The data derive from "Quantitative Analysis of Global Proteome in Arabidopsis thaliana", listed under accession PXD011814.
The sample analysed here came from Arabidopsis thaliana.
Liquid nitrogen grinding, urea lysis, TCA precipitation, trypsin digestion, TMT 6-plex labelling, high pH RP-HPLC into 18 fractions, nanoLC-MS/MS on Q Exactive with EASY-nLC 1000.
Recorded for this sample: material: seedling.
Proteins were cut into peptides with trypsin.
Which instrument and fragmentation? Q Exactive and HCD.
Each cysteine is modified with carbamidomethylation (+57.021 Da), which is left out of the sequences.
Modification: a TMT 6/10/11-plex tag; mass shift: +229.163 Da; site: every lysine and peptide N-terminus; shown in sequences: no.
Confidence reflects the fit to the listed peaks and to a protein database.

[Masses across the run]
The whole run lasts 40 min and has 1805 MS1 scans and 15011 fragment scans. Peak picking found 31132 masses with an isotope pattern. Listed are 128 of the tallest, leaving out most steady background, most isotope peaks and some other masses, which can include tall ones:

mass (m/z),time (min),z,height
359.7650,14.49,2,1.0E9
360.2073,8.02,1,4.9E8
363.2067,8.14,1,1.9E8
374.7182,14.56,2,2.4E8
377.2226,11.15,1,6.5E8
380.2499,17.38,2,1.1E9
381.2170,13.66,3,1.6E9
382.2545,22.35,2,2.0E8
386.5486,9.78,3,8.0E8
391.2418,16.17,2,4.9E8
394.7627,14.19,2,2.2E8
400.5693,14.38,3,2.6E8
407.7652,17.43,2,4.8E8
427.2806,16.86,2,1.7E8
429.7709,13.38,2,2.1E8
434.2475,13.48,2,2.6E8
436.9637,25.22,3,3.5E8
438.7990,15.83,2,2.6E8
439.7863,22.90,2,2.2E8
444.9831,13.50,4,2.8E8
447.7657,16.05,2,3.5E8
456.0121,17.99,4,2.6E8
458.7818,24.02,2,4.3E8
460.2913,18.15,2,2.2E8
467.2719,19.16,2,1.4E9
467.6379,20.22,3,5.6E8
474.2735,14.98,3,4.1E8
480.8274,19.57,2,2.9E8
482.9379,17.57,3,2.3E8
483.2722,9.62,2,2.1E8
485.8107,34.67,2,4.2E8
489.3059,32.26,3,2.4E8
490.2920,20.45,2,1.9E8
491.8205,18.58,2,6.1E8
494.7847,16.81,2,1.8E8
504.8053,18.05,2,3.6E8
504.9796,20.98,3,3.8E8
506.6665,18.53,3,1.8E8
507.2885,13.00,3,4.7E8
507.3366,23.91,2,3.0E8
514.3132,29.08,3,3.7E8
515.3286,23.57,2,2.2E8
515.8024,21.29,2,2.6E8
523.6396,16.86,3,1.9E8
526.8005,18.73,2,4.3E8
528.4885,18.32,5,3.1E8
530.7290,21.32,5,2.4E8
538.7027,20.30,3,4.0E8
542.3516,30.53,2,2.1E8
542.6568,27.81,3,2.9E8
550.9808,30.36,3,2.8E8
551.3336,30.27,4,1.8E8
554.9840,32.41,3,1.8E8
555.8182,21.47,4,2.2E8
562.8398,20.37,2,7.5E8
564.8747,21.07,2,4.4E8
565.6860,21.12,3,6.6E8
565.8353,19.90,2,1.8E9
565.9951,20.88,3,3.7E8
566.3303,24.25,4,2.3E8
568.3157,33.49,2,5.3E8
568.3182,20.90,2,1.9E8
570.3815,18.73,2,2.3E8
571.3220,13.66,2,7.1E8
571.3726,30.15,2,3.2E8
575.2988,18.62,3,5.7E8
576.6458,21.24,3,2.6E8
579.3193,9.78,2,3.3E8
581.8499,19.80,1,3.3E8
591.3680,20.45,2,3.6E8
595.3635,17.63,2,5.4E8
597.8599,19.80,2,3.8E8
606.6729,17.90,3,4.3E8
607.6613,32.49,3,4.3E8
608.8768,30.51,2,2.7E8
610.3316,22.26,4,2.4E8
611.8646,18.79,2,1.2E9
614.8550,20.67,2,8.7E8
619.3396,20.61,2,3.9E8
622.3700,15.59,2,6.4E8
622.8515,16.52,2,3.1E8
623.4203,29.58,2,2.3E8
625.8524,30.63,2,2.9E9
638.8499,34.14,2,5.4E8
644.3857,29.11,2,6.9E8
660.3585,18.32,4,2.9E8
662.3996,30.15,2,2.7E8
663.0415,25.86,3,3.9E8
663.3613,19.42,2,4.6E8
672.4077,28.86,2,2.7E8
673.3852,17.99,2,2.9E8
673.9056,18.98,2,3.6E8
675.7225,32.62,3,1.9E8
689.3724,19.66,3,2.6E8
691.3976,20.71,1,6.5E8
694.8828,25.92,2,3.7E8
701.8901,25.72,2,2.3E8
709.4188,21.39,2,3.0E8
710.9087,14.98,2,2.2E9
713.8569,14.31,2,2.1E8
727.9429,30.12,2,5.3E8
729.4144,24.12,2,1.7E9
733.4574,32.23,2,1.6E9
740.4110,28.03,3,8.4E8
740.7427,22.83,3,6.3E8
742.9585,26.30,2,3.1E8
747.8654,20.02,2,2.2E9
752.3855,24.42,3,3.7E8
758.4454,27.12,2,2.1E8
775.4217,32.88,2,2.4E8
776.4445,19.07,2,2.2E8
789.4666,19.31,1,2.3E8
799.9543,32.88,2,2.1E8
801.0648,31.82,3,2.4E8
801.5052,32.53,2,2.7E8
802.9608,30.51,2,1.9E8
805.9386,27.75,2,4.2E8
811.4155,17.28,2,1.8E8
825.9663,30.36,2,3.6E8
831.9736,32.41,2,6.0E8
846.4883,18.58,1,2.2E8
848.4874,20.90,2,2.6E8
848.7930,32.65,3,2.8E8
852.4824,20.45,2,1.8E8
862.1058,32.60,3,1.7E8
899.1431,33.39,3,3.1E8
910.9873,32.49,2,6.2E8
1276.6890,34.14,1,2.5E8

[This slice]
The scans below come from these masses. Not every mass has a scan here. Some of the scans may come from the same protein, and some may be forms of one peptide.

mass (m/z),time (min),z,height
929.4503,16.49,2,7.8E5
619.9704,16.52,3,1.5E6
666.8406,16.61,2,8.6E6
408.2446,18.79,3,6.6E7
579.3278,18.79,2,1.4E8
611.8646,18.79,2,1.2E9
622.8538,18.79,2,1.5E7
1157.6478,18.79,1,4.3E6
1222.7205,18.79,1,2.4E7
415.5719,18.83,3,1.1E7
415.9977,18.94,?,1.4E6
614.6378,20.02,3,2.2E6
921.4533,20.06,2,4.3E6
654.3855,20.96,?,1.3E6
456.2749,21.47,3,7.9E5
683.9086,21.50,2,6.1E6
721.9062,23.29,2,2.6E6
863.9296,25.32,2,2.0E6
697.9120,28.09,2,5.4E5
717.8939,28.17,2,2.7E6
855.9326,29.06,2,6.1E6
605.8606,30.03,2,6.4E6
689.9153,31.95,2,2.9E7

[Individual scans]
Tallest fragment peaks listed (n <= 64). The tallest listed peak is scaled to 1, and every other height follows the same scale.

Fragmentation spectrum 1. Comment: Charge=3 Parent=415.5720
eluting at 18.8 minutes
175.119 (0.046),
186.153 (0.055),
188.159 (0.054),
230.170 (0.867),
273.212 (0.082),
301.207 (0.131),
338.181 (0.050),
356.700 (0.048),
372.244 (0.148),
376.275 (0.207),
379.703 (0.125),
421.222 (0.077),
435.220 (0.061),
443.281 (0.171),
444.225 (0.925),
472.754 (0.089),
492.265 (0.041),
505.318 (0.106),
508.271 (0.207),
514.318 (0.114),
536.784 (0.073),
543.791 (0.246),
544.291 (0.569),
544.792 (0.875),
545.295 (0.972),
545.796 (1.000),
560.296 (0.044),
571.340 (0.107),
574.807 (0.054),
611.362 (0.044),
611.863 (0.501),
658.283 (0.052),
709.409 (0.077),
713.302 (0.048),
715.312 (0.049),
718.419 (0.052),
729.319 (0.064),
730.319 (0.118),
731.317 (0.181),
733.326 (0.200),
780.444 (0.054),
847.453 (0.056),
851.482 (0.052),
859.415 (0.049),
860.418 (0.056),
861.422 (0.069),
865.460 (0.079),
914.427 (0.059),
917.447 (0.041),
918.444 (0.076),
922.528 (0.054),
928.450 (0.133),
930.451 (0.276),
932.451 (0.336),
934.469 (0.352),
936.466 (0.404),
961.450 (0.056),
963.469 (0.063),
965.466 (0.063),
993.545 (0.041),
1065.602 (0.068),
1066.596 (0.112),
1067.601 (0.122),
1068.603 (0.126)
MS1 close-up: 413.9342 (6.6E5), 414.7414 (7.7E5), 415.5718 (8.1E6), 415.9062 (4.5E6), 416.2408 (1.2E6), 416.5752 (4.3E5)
Peptide: AAAAGFEK plus a sodium ion in place of a proton (+21.982 Da), site not determined (uncertain, 40%) / something unlisted (uncertain, 60%)
Source protein: Photosystem II CP43 reaction center protein (psbC, P56778), if the peptide is right
Matched peaks: 230.170 [whole tag], 376.275 [y1], 443.281 [b3], 372.244 [b2], 301.207 [b1], 514.318 [b4], 571.340 [b5], 472.754 [y7++], 273.212 [a1]

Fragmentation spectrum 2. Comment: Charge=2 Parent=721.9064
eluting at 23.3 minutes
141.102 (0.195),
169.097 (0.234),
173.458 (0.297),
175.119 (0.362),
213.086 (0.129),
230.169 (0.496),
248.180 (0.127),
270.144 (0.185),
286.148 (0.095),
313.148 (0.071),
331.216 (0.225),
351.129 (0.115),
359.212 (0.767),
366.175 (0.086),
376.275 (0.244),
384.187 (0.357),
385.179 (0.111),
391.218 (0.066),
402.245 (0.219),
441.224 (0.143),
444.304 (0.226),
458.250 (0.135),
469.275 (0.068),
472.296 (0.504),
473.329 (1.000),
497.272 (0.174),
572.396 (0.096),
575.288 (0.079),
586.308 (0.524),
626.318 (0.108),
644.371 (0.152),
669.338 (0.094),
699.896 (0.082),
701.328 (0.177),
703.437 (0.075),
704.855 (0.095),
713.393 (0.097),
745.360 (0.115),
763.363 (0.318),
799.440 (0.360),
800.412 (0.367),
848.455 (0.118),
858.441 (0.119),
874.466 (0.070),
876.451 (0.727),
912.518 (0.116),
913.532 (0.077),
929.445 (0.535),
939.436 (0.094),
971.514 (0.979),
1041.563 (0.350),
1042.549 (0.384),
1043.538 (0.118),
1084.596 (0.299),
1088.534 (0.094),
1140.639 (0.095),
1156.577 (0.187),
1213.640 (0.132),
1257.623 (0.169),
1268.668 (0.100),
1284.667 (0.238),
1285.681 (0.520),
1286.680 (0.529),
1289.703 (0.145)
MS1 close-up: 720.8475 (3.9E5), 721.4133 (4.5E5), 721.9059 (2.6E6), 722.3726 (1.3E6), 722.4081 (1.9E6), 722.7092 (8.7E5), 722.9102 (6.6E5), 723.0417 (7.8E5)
Peptide: EIPTELEVQR (secure, 99%)
Source protein: F-box protein (DUF295) (ATFDB2, Q9SXC7)
Matched peaks: 971.514 [y8], 359.212 [b1], 472.296 [b2], 230.169 [whole tag], 175.119 [y1], 799.440 [b5], 1041.563 [b7], 1084.596 [y9], 444.304 [a2], 331.216 [a1], 402.245 [y3], 644.371 [y5], 912.518 [b6], 713.393 [precursor-NH3++], 1140.639 [b8], 286.148 [y2-NH3], 874.466 [y7]

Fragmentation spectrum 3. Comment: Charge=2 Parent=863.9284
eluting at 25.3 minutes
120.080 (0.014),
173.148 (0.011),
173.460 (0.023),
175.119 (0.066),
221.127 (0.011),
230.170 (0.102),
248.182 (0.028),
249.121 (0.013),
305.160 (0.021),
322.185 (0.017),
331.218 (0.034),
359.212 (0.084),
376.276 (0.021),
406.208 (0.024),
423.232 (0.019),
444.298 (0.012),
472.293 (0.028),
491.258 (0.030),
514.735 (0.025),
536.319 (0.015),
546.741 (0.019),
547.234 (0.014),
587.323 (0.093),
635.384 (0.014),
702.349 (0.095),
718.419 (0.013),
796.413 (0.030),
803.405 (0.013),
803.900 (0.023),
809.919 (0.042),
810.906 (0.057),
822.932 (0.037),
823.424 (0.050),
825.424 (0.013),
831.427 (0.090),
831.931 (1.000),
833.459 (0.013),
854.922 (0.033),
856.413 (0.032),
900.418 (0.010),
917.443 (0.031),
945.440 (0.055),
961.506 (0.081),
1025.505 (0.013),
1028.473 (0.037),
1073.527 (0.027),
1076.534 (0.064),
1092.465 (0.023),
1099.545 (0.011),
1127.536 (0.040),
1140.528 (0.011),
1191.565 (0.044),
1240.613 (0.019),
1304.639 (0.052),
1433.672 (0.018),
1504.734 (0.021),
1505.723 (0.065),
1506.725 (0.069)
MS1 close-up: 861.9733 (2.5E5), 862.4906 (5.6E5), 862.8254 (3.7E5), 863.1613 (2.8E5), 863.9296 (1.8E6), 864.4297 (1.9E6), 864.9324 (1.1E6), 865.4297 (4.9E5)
Peptide: EIDDENM(+15.99)VITFR (secure, 99%)
Source protein: MLP-like protein 329 (MLP329, Q9ZVF2)
Matched peaks: 831.931 [precursor-CH4SO++], 230.170 [whole tag], 702.349 [b4], 587.323 [b3], 359.212 [b1], 961.506 [y8-CH4SO], 175.119 [y1], 1076.534 [y9-CH4SO], 945.440 [b6], 1304.639 [b9], 1191.565 [y10-CH4SO], 1127.536 [b8-CH4SO], 1028.473 [b7-CH4SO], 331.218 [a1], 854.922 [precursor-H2O++], 917.443 [a6], 472.293 [b2], 406.208 [y3-NH3], 1092.465 [b7], 305.160 [y2-NH3], 423.232 [y3], 322.185 [y2], 536.319 [y4], 120.080 [imm F], 635.384 [y5], 718.419 [y6-CH4SO], 1025.505 [y8], 444.298 [a2], 1140.528 [y9]

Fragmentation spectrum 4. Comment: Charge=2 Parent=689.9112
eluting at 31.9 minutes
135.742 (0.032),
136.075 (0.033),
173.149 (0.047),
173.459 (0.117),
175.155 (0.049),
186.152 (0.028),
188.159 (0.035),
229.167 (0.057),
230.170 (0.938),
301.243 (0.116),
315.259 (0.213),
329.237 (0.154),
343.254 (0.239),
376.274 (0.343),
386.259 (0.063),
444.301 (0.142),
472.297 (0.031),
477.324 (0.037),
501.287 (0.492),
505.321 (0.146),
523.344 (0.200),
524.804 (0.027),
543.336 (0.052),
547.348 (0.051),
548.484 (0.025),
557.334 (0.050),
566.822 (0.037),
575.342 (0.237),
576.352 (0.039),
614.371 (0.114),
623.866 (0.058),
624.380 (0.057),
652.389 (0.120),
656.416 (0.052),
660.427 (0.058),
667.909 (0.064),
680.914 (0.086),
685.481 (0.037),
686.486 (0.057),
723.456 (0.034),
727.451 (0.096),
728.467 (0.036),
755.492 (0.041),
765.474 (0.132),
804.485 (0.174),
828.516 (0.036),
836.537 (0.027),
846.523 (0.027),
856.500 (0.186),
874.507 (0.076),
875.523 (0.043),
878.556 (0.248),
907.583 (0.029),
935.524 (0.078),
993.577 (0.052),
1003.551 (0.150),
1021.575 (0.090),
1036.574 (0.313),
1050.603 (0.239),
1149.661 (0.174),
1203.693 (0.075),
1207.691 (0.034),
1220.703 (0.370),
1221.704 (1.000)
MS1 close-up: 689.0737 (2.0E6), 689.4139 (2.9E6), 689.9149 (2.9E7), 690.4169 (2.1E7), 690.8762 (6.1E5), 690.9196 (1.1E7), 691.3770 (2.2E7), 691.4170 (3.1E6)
Peptide: ITMIWEK (probable, 95%)
Source protein: MLP-like protein 329 (MLP329, Q9ZVF2) (or a close relative)
Matched peaks: 230.170 [whole tag], 376.274 [y1], 1036.574 [y6], 343.254 [b1], 575.342 [b3], 315.259 [a1], 856.500 [b5-H2O], 804.485 [y4], 1003.551 [b6], 505.321 [y2], 444.301 [b2], 680.914 [precursor-H2O++], 935.524 [y5], 874.507 [b5], 547.348 [a3], 557.334 [b3-H2O]
Another precursor seems to contribute: VGDILEFK, charge 2, m/z 689.92; its peaks: 386.259 [b2], 501.287 [b3], 523.344 [y2], 614.371 [b4], 652.389 [y3], 765.474 [y4], 878.556 [y5], 993.577 [y6], 1050.603 [y7]

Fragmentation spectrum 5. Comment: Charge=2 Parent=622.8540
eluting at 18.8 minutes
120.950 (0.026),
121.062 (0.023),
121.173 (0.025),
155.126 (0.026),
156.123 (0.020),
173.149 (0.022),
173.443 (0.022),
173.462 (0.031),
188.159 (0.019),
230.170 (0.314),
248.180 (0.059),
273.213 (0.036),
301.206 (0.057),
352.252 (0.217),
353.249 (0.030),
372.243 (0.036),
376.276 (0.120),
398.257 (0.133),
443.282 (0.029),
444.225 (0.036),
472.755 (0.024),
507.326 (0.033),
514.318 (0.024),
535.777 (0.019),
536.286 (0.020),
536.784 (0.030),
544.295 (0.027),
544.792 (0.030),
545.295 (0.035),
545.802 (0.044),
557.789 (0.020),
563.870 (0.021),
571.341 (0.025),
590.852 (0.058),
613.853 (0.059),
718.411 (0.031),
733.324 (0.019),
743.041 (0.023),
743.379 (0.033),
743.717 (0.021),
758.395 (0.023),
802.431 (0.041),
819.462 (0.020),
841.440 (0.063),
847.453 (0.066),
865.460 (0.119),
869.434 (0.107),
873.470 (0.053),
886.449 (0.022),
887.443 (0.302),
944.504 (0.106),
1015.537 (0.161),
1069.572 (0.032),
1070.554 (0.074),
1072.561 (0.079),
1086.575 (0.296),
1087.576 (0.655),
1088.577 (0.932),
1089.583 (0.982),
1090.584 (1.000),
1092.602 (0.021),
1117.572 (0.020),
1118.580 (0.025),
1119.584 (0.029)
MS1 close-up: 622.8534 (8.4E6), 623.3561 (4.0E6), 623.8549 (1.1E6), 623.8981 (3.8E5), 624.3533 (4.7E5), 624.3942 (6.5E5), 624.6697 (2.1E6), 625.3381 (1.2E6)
Peptide: AAAAGFEK and a sodium ion in place of a proton (+21.982 Da), position not fixed by the fragments (uncertain, 40%) / something unlisted (uncertain, 60%)
Source protein: Photosystem II CP43 reaction center protein (psbC, P56778), if the peptide is right
Matched peaks: 230.170 [whole tag], 376.276 [y1], 869.434 [b7], 944.504 [y7], 841.440 [a7], 613.853 [precursor-H2O++], 301.206 [b1], 873.470 [y6], 802.431 [y5], 372.243 [b2], 273.213 [a1], 718.411 [b6], 443.282 [b3], 571.341 [b5], 472.755 [y7++], 514.318 [b4]

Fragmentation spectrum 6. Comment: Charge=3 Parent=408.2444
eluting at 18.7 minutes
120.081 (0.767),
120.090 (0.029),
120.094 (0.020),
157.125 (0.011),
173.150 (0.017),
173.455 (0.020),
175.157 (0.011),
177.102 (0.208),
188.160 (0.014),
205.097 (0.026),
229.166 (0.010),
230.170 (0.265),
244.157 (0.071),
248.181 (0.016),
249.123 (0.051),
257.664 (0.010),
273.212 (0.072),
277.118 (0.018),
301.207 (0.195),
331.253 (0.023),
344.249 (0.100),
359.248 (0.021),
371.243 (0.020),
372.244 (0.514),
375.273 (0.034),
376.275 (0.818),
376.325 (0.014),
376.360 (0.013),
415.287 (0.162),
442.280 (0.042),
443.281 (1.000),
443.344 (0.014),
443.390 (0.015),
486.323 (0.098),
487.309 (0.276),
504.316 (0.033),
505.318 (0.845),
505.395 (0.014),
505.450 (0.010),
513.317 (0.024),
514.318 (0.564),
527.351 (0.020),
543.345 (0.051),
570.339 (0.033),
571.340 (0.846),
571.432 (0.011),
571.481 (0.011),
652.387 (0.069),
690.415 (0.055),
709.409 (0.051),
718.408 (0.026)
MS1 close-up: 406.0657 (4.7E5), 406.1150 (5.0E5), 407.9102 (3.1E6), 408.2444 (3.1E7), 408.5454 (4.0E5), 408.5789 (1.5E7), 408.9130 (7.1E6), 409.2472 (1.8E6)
Peptide: AAAAGFEK (secure, 99%)
Source protein: Photosystem II CP43 reaction center protein (psbC, P56778)
Matched peaks: 443.281 [b3], 571.340 [b5], 505.318 [y2], 376.275 [y1], 120.081 [imm F], 514.318 [b4], 372.244 [b2], 487.309 [y2-H2O], 230.170 [whole tag], 177.102 [int. GF-CO], 301.207 [b1], 415.287 [a3], 344.249 [a2], 486.323 [a4], 273.212 [a1], 244.157 [y2-H2O++], 652.387 [y3], 690.415 [a6], 543.345 [a5], 709.409 [y4], 249.123 [int. FE-CO], 205.097 [int. GF], 718.408 [b6], 359.248 [y1-NH3], 277.118 [int. FE]

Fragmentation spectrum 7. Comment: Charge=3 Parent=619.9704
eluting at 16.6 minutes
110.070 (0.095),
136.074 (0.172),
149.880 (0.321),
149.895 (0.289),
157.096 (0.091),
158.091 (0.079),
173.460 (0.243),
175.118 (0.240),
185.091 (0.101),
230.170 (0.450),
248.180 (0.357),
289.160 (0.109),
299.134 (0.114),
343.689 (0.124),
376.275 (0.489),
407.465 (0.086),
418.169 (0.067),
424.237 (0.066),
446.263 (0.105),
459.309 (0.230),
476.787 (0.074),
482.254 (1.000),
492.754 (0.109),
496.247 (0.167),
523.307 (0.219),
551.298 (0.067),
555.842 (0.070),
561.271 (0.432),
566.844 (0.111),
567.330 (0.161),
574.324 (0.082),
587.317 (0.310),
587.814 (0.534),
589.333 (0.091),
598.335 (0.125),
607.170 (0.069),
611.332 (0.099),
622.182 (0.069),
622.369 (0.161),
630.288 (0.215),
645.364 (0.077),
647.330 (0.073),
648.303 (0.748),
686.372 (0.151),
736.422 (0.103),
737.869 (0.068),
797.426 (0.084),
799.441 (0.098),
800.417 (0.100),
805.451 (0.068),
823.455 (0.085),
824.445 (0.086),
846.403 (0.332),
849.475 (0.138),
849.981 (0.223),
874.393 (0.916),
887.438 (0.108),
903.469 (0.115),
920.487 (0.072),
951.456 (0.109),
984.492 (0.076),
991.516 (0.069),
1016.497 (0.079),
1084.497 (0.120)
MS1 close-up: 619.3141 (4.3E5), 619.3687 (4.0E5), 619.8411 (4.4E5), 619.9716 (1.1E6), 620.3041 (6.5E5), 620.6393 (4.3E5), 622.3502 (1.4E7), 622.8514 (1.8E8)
Peptide: TDDSPEPSNYM(+15.99)K (secure, 99%)
Source protein: MLP-like protein 329 (MLP329, Q9ZVF2)
Matched peaks: 874.393 [b6], 648.303 [b4], 376.275 [y1], 230.170 [whole tag], 561.271 [b3], 846.403 [a6], 459.309 [y2-CH4SO], 523.307 [y2], 630.288 [b4-H2O], 136.074 [imm Y], 622.369 [y3-CH4SO], 686.372 [y3], 343.689 [y3++], 299.134 [int. PSN], 492.754 [y6++], 887.438 [y5], 800.417 [y4], 984.492 [y6]

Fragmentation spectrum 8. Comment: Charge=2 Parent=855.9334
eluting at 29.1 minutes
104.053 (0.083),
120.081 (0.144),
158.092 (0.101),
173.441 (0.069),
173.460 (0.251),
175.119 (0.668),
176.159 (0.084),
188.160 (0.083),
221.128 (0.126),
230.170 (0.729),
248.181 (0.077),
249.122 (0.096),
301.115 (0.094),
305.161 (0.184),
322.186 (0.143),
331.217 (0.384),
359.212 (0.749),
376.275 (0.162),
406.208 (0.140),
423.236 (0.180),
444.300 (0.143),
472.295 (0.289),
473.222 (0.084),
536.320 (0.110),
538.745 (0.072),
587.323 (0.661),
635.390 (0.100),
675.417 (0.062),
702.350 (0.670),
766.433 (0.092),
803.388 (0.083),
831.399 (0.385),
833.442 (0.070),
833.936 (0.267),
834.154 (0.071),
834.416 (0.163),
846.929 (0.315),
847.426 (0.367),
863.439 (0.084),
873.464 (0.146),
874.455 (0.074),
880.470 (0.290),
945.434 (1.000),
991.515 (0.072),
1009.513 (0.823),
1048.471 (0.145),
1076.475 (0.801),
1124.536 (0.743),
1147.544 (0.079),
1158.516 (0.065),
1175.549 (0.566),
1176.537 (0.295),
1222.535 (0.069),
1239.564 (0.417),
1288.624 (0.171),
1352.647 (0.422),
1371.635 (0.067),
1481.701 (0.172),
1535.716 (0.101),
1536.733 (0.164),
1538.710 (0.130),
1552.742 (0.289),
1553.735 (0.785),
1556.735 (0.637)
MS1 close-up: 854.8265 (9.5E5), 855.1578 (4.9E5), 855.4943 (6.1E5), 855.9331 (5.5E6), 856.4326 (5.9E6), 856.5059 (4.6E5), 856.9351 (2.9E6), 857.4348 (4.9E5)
Compared with scan 3, the neutral mass is about 15.99 Da lighter. Shared peaks include scan 3's b3, b4, b6, y1, y2, y3, y4 and y5. Moved by the same mass: that scan's b7 to 1076.475, b9 to 1288.624, y8 to 1009.513, y9 to 1124.536.
Peptide: EIDDENMVITFR (secure, 99%)
Source protein: MLP-like protein 329 (MLP329, Q9ZVF2)
Matched peaks: 945.434 [b6], 1009.513 [y8], 1076.475 [b7], 359.212 [b1], 1124.536 [y9], 230.170 [whole tag], 702.350 [b4], 175.119 [y1], 587.323 [b3], 1175.549 [b8], 1352.647 [y11], 1239.564 [y10], 831.399 [b5], 331.217 [a1], 847.426 [precursor-NH3++], 846.929 [precursor-H2O++], 880.470 [y7], 472.295 [b2], 305.161 [y2-NH3], 423.236 [y3], 1288.624 [b9], 1536.733 [b11], 120.081 [imm F], 322.186 [y2], 444.300 [a2], 406.208 [y3-NH3], 221.128 [int. TF-CO], 536.320 [y4], 158.092 [y1-NH3], 635.390 [y5], 249.122 [int. TF], 766.433 [y6], 863.439 [y7-NH3], 104.053 [imm M], 1147.544 [a8], 1222.535 [y10-NH3], 1158.516 [b8-NH3]

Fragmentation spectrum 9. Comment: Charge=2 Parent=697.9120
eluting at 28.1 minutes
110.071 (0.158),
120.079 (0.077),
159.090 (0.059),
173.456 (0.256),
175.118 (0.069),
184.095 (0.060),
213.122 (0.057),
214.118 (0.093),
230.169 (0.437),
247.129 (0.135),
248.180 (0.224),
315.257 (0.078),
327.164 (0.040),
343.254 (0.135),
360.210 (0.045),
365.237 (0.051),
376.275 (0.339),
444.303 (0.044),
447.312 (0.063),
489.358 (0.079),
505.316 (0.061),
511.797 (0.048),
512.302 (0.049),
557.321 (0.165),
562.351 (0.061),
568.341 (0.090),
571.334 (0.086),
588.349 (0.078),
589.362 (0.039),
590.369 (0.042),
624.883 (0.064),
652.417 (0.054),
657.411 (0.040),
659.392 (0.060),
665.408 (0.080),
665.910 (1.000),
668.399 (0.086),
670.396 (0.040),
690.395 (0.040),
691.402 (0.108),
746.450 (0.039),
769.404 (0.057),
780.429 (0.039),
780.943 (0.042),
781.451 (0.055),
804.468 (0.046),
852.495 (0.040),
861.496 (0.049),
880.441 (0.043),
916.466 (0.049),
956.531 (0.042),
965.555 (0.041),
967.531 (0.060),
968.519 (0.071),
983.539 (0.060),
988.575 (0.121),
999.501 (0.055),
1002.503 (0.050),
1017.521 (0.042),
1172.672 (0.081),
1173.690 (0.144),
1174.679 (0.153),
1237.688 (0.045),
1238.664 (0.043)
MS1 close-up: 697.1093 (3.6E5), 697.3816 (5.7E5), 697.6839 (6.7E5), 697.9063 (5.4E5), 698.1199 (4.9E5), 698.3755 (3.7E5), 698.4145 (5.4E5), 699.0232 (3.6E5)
Relative to scan 4, this peptide measures about 16.00 Da heavier. Recurring here: scan 4's b1, b2, y1, y2 and y4.
Peptide: ITM(+15.99)IWEK (probable, 90%)
Source protein: MLP-like protein 329 (MLP329, Q9ZVF2) (or a close relative)
Matched peaks: 665.910 [precursor-CH4SO++], 230.169 [whole tag], 376.275 [y1], 343.254 [b1], 691.402 [y3], 315.257 [a1], 505.316 [y2], 159.090 [imm W], 804.468 [y4], 444.303 [b2]

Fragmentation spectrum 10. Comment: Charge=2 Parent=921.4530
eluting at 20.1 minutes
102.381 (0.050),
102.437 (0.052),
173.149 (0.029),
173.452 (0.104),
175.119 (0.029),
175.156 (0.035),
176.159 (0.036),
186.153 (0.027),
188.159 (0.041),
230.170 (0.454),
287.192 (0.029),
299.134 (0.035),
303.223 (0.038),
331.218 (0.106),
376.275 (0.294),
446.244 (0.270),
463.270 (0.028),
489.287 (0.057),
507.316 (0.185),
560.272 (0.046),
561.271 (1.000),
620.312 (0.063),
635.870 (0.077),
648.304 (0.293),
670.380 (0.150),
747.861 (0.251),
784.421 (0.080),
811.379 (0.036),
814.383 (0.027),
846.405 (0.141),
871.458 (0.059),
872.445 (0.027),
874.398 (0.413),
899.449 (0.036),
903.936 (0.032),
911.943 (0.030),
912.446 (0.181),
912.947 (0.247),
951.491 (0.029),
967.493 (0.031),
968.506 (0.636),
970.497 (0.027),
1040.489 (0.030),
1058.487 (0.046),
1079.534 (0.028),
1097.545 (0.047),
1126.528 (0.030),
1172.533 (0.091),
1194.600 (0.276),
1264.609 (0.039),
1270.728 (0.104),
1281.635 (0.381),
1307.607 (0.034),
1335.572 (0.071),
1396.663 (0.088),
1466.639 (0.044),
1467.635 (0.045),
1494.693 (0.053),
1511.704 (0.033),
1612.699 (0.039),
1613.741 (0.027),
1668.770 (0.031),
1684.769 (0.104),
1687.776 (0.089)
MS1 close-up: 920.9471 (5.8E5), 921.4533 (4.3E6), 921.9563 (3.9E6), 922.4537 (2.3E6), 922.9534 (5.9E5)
Against scan 7, the neutral mass is about 16.00 Da lighter. Shared peaks include that scan's b3, b4, b6 and y1. Shifted by that mass: that scan's y2 to 507.316, y3 to 670.380, y4 to 784.421, y5 to 871.458, y6 to 968.506.
Peptide: TDDSPEPSNYMK (secure, 99%)
Source protein: MLP-like protein 329 (MLP329, Q9ZVF2)
Matched peaks: 561.271 [b3], 968.506 [y6], 230.170 [whole tag], 874.398 [b6], 1281.635 [y9], 376.275 [y1], 648.304 [b4], 1194.600 [y8], 446.244 [b2], 912.947 [precursor-NH3++], 507.316 [y2], 912.446 [precursor-H2O++], 670.380 [y3], 846.405 [a6], 331.218 [b1], 1172.533 [b9], 1396.663 [y10], 784.421 [y4], 620.312 [a4], 871.458 [y5], 1097.545 [y7], 1058.487 [b8], 1467.635 [b11 isotope], 1466.639 [b11], 1264.609 [y9-NH3], 303.223 [a1], 299.134 [int. PSN], 1079.534 [y7-H2O]

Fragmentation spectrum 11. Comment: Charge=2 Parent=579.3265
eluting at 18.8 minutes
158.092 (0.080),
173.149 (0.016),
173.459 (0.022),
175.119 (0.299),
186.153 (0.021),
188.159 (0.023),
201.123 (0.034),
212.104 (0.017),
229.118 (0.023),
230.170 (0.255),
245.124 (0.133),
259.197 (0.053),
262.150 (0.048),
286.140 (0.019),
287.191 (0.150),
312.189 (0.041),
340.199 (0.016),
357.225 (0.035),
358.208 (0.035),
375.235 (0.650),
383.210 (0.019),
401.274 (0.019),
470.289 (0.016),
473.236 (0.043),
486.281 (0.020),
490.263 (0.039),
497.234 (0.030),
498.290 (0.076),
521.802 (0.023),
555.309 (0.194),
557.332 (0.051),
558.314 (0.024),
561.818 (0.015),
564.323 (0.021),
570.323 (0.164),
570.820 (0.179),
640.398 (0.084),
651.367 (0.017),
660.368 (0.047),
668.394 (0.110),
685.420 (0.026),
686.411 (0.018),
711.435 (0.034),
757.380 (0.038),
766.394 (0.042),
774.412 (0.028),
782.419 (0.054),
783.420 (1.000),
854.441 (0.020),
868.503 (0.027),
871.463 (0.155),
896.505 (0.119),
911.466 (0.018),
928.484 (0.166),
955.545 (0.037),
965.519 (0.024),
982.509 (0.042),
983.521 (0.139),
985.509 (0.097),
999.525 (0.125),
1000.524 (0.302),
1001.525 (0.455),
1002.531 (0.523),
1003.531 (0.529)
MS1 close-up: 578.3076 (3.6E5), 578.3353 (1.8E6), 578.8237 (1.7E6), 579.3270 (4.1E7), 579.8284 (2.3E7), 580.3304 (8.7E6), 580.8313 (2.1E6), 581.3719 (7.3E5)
Peptide: GPNGLDLSR (secure, 99%)
Source protein: Photosystem II CP43 reaction center protein (psbC, P56778)
Matched peaks: 783.420 [b6], 375.235 [y3], 175.119 [y1], 230.170 [whole tag], 555.309 [b4], 570.820 [precursor-NH3++], 570.323 [precursor-H2O++], 871.463 [y8], 287.191 [b1], 245.124 [y2-NH3], 896.505 [b7], 668.394 [b5], 640.398 [a5], 158.092 [y1-NH3], 498.290 [b3], 259.197 [a1], 262.150 [y2], 660.368 [y6], 473.236 [y4-NH3], 766.394 [b6-NH3], 490.263 [y4], 757.380 [y7-NH3], 357.225 [y3-H2O], 358.208 [y3-NH3], 201.123 [int. LS], 497.234 [int. PNGLD], 774.412 [y7], 868.503 [a7], 965.519 [b8-H2O], 229.118 [int. LD], 854.441 [y8-NH3], 286.140 [int. GLD], 212.104 [int. PN], 651.367 [b5-NH3], 470.289 [a3]

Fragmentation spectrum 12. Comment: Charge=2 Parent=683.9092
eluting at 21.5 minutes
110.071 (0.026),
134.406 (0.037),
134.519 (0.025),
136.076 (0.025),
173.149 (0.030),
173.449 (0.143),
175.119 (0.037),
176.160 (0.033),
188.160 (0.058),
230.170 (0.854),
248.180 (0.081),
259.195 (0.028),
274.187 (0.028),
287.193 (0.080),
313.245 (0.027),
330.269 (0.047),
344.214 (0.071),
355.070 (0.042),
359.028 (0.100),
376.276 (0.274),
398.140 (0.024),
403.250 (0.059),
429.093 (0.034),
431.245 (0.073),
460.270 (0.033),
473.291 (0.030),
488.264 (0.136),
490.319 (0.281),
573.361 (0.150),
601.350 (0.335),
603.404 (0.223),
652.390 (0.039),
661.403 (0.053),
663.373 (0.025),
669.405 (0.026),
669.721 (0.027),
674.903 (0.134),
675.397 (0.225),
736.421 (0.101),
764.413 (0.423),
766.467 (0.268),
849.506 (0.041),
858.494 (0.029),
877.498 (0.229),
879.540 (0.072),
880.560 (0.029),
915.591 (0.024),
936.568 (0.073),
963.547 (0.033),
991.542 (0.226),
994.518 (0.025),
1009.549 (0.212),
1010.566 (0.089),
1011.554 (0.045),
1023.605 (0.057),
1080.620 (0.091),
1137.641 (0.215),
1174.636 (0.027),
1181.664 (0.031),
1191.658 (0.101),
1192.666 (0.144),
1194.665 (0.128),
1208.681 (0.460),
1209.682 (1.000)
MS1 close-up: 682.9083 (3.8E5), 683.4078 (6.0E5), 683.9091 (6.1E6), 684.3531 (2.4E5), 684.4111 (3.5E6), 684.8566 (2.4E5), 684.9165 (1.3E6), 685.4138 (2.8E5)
Peptide: GGSGLYLNK (secure, 99%)
Source protein: Serine carboxypeptidase-like 25 (SCPL25, Q8L9Y0)
Matched peaks: 230.170 [whole tag], 764.413 [b6], 601.350 [b5], 490.319 [y2], 376.276 [y1], 766.467 [y4], 877.498 [b7], 991.542 [b8], 675.397 [precursor-NH3++], 603.404 [y3], 488.264 [b4], 674.903 [precursor-H2O++], 736.421 [a6], 1080.620 [y8], 287.193 [b1], 431.245 [b3], 936.568 [y6], 344.214 [b2], 403.250 [a3], 1023.605 [y7], 849.506 [a7], 460.270 [a4], 963.547 [a8], 473.291 [y2-NH3], 259.195 [a1], 136.076 [imm Y]

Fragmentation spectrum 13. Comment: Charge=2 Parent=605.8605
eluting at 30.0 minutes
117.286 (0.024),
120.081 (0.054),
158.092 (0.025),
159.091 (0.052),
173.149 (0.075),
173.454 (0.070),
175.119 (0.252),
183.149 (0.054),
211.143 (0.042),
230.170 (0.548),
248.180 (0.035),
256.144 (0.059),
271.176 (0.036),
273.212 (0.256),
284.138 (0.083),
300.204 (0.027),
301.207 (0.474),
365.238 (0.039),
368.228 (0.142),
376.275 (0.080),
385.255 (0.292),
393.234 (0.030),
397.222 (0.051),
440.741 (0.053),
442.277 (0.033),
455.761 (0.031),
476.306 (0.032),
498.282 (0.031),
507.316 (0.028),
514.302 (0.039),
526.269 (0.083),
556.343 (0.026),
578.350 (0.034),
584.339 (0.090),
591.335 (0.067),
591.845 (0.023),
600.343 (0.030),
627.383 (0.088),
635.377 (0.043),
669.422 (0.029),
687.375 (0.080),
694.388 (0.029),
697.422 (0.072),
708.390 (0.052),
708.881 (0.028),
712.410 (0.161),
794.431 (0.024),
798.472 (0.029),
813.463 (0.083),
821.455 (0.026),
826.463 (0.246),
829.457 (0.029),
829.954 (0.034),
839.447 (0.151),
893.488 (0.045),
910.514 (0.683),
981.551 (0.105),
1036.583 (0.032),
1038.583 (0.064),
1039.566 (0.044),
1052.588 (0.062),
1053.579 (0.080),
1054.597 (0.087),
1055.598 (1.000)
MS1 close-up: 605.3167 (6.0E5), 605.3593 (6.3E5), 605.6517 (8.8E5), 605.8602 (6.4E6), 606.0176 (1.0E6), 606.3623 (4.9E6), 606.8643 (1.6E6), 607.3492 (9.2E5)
Peptide: APWLEPLR (secure, 99%)
Source protein: Photosystem II CP43 reaction center protein (psbC, P56778)
Matched peaks: 910.514 [y7], 230.170 [whole tag], 301.207 [b1], 385.255 [y3], 273.212 [a1], 175.119 [y1], 826.463 [b5], 368.228 [y3-NH3], 584.339 [b3], 627.383 [y5], 526.269 [int. PWLE], 284.138 [int. PW], 813.463 [y6], 697.422 [b4], 256.144 [int. PW-CO], 183.149 [int. PL-CO], 159.091 [imm W], 397.222 [int. PWL], 893.488 [y7-NH3], 211.143 [int. PL], 514.302 [y4], 271.176 [y2-NH3], 455.761 [y7++], 798.472 [a5], 556.343 [a3], 158.092 [y1-NH3]

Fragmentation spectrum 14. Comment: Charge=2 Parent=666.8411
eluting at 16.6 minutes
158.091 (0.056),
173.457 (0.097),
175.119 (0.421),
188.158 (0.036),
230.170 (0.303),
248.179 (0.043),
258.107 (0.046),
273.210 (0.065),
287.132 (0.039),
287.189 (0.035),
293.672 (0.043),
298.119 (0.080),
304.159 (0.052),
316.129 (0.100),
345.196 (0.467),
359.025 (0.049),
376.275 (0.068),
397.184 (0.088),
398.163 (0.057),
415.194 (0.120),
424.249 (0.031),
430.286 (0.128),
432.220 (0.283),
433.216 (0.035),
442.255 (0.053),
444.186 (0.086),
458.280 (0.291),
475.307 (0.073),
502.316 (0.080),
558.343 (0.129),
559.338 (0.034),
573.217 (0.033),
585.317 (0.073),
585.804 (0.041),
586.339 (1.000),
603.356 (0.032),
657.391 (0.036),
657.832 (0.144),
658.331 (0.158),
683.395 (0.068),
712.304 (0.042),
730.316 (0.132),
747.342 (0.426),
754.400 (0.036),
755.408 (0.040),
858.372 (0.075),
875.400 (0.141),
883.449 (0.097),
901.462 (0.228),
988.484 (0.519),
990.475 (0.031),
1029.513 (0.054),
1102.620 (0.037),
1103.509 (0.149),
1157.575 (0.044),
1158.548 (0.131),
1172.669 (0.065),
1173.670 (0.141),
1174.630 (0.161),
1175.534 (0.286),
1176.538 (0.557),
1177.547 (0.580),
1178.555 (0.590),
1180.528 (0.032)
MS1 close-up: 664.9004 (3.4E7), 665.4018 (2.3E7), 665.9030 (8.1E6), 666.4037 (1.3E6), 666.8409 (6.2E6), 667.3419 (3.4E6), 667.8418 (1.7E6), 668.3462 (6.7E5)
Peptide: DIQPW(+31.99)QER (probable, 90%)
Source protein: Photosystem II CP43 reaction center protein (psbC, P56778)
Matched peaks: 586.339 [b3], 988.484 [y7], 345.196 [b1], 747.342 [y5], 175.119 [y1], 230.170 [whole tag], 458.280 [b2], 432.220 [y3], 901.462 [b5], 658.331 [precursor-NH3++], 657.832 [precursor-H2O++], 875.400 [y6], 730.316 [y5-NH3], 558.343 [a3], 430.286 [a2], 415.194 [y3-NH3], 316.129 [int. PW(+31.99)], 883.449 [b5-H2O], 444.186 [int. QPW(+31.99)], 858.372 [y6-NH3], 683.395 [b4], 158.091 [y1-NH3], 1029.513 [b6], 304.159 [y2], 258.107 [int. QE], 287.132 [y2-NH3]

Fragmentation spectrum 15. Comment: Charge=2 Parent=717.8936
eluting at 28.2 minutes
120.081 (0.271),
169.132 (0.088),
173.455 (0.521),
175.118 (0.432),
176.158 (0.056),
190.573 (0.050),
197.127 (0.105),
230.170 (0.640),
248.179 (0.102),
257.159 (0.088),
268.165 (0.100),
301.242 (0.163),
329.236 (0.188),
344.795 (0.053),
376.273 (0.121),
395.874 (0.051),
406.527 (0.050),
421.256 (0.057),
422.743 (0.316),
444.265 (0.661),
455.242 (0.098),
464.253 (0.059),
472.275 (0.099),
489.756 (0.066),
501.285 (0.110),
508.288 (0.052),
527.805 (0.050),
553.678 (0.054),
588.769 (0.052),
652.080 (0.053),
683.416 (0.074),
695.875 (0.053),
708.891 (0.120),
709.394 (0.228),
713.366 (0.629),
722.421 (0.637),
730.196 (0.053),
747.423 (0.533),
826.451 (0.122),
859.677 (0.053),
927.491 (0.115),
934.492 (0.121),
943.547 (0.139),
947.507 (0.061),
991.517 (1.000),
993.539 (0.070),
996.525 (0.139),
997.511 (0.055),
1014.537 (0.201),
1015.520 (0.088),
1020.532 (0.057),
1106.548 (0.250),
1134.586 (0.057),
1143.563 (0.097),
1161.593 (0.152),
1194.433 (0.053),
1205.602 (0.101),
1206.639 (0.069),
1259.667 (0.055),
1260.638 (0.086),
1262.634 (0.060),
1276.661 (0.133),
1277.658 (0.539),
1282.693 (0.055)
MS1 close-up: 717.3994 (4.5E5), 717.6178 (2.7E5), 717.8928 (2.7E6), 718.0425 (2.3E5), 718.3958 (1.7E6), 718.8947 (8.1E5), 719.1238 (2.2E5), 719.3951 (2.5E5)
Peptide: VDGPDLTSFVR (secure, 99%)
Source protein: NADH dehydrogenase [ubiquinone] 1 alpha subcomplex subunit 12 (AN1_LOCUS19453, A0A654FT56)
Matched peaks: 991.517 [y9], 444.265 [b2], 230.170 [whole tag], 722.421 [y6], 713.366 [b5], 175.118 [y1], 120.081 [imm F], 1106.548 [y10], 1014.537 [b8], 329.236 [b1], 301.242 [a1], 1161.593 [b9], 996.525 [b8-H2O], 826.451 [b6], 934.492 [y8], 708.891 [precursor-H2O++], 927.491 [b7], 501.285 [b3], 257.159 [y2-NH3], 421.256 [y3], 508.288 [y4]

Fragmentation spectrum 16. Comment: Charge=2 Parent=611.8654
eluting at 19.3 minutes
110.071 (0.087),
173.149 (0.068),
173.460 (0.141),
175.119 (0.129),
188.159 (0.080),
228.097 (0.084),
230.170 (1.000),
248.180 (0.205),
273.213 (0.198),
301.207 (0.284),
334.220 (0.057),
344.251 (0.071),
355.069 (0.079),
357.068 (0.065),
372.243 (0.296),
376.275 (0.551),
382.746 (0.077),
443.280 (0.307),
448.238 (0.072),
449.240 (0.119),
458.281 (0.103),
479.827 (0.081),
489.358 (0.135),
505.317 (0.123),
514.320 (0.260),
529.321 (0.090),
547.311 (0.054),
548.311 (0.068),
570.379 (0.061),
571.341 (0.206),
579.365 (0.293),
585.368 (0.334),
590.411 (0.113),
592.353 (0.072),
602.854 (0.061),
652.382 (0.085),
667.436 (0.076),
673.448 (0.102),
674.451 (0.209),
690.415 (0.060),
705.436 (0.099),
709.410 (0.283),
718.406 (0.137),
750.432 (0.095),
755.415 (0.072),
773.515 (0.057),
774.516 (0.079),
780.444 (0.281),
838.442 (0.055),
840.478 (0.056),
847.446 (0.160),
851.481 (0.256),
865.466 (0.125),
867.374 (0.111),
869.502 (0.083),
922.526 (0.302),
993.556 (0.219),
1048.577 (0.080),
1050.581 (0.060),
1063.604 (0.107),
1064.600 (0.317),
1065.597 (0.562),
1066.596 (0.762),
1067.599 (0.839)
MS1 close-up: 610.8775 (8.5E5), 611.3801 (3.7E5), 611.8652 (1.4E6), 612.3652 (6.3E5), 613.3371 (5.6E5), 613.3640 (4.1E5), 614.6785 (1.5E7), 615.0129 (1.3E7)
Same neutral mass as scan 6, at another charge. Shared peaks include scan 6's b3, b4, b5, b6, y1, y2, y3 and y4.
Peptide: AAAAGFEK (secure, 99%)
Source protein: Photosystem II CP43 reaction center protein (psbC, P56778)
Matched peaks: 230.170 [whole tag], 376.275 [y1], 443.280 [b3], 922.526 [y7], 372.243 [b2], 301.207 [b1], 709.410 [y4], 780.444 [y5], 514.320 [b4], 851.481 [y6], 571.341 [b5], 273.213 [a1], 847.446 [b7], 718.406 [b6], 505.317 [y2], 652.382 [y3], 344.251 [a2], 602.854 [precursor-H2O++], 690.415 [a6]

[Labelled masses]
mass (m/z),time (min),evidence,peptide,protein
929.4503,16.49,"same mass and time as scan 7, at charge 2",TDDSPEPSNYM(+15.99)K,MLP329
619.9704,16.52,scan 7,TDDSPEPSNYM(+15.99)K,MLP329
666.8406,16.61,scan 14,DIQPW(+31.99)QER,psbC
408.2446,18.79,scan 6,AAAAGFEK,psbC
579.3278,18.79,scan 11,GPNGLDLSR,psbC
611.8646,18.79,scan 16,AAAAGFEK,psbC
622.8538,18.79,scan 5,AAAAGFEK with a sodium ion in place of a proton (+21.982 Da); the site is not settled (only a guess),"psbC, if the peptide is right"
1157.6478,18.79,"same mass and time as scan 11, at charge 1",GPNGLDLSR,psbC
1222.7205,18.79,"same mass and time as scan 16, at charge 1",AAAAGFEK,psbC
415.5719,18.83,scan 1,"AAAAGFEK plus a sodium ion in place of a proton (+21.982 Da), site not determined (only a guess)","psbC, if the peptide is right"
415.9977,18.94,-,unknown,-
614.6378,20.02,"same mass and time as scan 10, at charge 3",TDDSPEPSNYMK,MLP329
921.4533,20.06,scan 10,TDDSPEPSNYMK,MLP329
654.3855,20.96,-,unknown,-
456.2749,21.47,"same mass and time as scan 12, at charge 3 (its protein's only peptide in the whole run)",GGSGLYLNK,SCPL25 (rests on one peptide)
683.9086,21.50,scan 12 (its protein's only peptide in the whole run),GGSGLYLNK,SCPL25 (rests on one peptide)
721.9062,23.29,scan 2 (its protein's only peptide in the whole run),EIPTELEVQR,ATFDB2 (rests on one peptide)
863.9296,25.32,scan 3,EIDDENM(+15.99)VITFR,MLP329
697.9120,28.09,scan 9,ITM(+15.99)IWEK,MLP329 (or a close relative)
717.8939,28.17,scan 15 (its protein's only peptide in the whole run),VDGPDLTSFVR,NADH dehydrogenase [ubiquinone] 1 alpha subcomplex subunit 12 (A0A654FT56) (rests on one peptide)
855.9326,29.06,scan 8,EIDDENMVITFR,MLP329
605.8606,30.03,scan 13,APWLEPLR,psbC
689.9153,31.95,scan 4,ITMIWEK,MLP329 (or a close relative)

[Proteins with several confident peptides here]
- Scans 3, 4, 7, 8, 9 and 10: 3 peptides of MLP-like protein 329 (MLP329, Q9ZVF2). These scans cover residues 74-85, 116-122 and 124-135 of its 151 residues. 1 of the peptides could also come from a close relative.
- Scans 6, 11, 13, 14 and 16: 4 peptides of Photosystem II CP43 reaction center protein (psbC, P56778). These scans cover residues 363-379, 383-390 and 450-457 of its 473 residues. Scans 1 and 5 may belong here too.